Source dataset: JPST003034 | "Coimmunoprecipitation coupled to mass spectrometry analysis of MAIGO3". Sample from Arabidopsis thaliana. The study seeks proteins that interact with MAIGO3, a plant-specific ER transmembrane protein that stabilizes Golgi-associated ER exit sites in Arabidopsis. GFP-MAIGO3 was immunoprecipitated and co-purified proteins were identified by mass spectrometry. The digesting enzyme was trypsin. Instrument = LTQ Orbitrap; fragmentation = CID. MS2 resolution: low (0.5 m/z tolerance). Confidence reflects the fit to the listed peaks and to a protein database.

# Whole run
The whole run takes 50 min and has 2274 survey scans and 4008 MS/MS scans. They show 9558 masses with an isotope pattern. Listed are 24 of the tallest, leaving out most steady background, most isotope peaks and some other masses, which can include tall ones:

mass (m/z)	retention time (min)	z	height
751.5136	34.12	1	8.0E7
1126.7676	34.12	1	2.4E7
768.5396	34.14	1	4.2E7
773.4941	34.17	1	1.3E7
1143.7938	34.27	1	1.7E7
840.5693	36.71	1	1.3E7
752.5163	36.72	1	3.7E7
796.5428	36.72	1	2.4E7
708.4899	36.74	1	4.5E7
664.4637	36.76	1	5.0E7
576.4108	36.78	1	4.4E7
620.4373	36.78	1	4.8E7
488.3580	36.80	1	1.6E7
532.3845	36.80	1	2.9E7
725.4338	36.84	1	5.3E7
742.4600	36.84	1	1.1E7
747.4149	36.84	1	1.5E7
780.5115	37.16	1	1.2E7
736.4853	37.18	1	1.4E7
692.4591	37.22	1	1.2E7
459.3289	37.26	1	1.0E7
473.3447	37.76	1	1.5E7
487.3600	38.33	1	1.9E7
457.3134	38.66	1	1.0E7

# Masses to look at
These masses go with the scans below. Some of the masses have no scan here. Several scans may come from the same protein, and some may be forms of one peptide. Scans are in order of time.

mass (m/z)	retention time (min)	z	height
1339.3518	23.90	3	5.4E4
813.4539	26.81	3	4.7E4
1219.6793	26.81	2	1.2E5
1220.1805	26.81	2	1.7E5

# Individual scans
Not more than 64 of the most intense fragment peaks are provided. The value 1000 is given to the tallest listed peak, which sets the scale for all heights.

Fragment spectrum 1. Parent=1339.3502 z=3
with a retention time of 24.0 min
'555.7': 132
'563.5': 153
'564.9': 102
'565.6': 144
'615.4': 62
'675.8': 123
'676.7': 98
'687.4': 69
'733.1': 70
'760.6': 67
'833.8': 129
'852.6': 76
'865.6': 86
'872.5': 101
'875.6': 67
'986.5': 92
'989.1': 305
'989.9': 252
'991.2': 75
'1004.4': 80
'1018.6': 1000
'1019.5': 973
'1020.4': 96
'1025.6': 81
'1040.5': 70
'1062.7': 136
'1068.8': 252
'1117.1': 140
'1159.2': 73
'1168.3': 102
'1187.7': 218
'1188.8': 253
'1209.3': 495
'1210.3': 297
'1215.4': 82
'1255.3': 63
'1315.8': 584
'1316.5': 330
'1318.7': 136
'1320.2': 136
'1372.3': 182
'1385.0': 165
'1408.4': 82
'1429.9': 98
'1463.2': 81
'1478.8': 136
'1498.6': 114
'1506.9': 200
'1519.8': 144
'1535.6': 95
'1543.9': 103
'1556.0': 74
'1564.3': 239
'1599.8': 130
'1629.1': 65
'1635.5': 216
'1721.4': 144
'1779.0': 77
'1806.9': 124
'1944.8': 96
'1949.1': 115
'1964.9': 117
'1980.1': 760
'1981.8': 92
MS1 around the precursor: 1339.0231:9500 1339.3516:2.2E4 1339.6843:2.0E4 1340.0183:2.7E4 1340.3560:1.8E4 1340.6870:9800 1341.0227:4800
Peptide call: AQEAVVNGRPFSETLVEVLYNINEQLQTDDVDVPLT - tentative, 60%
Identified fragments: b10-H2O = 1004.4, b21^2 = 1159.2, y11 or b22^2 = 1215.4, b15 = 1599.8, b35^2 = 1949.1

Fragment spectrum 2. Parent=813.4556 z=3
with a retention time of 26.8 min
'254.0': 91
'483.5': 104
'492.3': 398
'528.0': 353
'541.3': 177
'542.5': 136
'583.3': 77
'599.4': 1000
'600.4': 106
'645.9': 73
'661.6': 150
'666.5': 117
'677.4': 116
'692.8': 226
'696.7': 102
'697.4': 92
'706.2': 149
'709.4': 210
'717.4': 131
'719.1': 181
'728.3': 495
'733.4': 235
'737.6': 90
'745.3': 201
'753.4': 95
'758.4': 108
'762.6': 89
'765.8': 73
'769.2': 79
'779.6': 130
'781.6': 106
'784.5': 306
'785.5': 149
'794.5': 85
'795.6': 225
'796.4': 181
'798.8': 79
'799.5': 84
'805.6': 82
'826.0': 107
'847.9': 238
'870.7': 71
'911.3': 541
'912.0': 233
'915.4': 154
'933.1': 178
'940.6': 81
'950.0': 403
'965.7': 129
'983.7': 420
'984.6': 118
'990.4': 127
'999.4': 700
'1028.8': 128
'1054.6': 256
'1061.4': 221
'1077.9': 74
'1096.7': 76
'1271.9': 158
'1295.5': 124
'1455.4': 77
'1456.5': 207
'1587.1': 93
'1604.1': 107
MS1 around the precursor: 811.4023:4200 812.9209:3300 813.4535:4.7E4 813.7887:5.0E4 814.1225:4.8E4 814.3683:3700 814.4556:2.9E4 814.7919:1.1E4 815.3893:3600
Peptide call: DLNVVGFGLIGWLAPSSIPAINGK - fairly confident, 90%
Identified fragments: y10^2 = 492.3, y11^2 = 528.0, b5 = 541.3, y6 = 599.4, y6 iso1 = 600.4, y13^2 = 677.4, b13^2 = 692.8, y14^2 = 706.2, a7 = 717.4, b14^2 = 728.3, b7 = 745.3, y15-H2O^2 = 753.4, y15^2 = 762.6, b8-H2O = 784.5, b8-H2O iso1 = 785.5, y8 = 799.5, y17^2 = 847.9, b18-H2O^2 = 911.3, b9 = 915.4, y19-H2O^2 = 940.6, y19^2 = 950.0, y10 = 983.7, y10 iso1 = 984.6, y20^2 = 999.4, y11 = 1054.6, b21^2 = 1061.4, y22-H2O^2 = 1096.7

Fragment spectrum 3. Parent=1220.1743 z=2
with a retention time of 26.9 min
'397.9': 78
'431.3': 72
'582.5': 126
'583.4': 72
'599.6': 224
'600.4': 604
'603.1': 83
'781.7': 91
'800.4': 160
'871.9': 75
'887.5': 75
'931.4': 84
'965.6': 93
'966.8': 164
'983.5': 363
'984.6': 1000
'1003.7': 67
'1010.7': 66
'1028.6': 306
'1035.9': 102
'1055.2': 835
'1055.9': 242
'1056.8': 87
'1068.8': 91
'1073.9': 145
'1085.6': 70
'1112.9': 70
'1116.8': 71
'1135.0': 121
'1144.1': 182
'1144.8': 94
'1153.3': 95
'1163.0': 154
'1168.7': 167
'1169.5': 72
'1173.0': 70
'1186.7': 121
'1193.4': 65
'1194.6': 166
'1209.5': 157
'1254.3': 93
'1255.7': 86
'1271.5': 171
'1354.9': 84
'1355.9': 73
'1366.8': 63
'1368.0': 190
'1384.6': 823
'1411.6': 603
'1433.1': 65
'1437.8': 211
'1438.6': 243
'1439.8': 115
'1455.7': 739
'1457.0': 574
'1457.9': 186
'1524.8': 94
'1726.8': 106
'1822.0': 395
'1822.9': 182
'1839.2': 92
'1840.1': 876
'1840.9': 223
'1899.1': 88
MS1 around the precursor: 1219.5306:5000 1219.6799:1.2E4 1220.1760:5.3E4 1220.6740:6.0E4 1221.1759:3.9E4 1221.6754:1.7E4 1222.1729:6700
Peptide call: DLNVVGFGLIGWLAPSSIPAIN[Deamidated]GK - fairly confident, 90%
Identified fragments: y6 = 600.4, y8 = 800.4, y10 = 984.6, b10-H2O = 1010.7, b10 = 1028.6, b11 = 1085.6, y23^2 = 1163.0, y12 = 1168.7, b12 = 1271.5, y13 = 1354.9, y13 iso1 = 1355.9, b13-H2O = 1366.8, b13 = 1384.6, y14 = 1411.6, b14-H2O = 1437.8, b14 = 1455.7, y15 = 1524.8, b17 = 1726.8, b18-H2O = 1822.0, b18-H2O iso1 = 1822.9, b18 = 1840.1, b18 iso1 = 1840.9, y19 = 1899.1

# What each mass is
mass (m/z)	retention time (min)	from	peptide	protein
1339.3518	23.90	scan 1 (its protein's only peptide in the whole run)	AQEAVVNGRPFSETLVEVLYNINEQLQTDDVDVPLT (uncertain)	ATPC1, if the peptide is right (rests on one peptide)
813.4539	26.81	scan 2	DLNVVGFGLIGWLAPSSIPAINGK	PSAO
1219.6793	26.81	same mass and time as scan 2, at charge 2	DLNVVGFGLIGWLAPSSIPAINGK	PSAO
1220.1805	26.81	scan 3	DLNVVGFGLIGWLAPSSIPAIN[Deamidated]GK	PSAO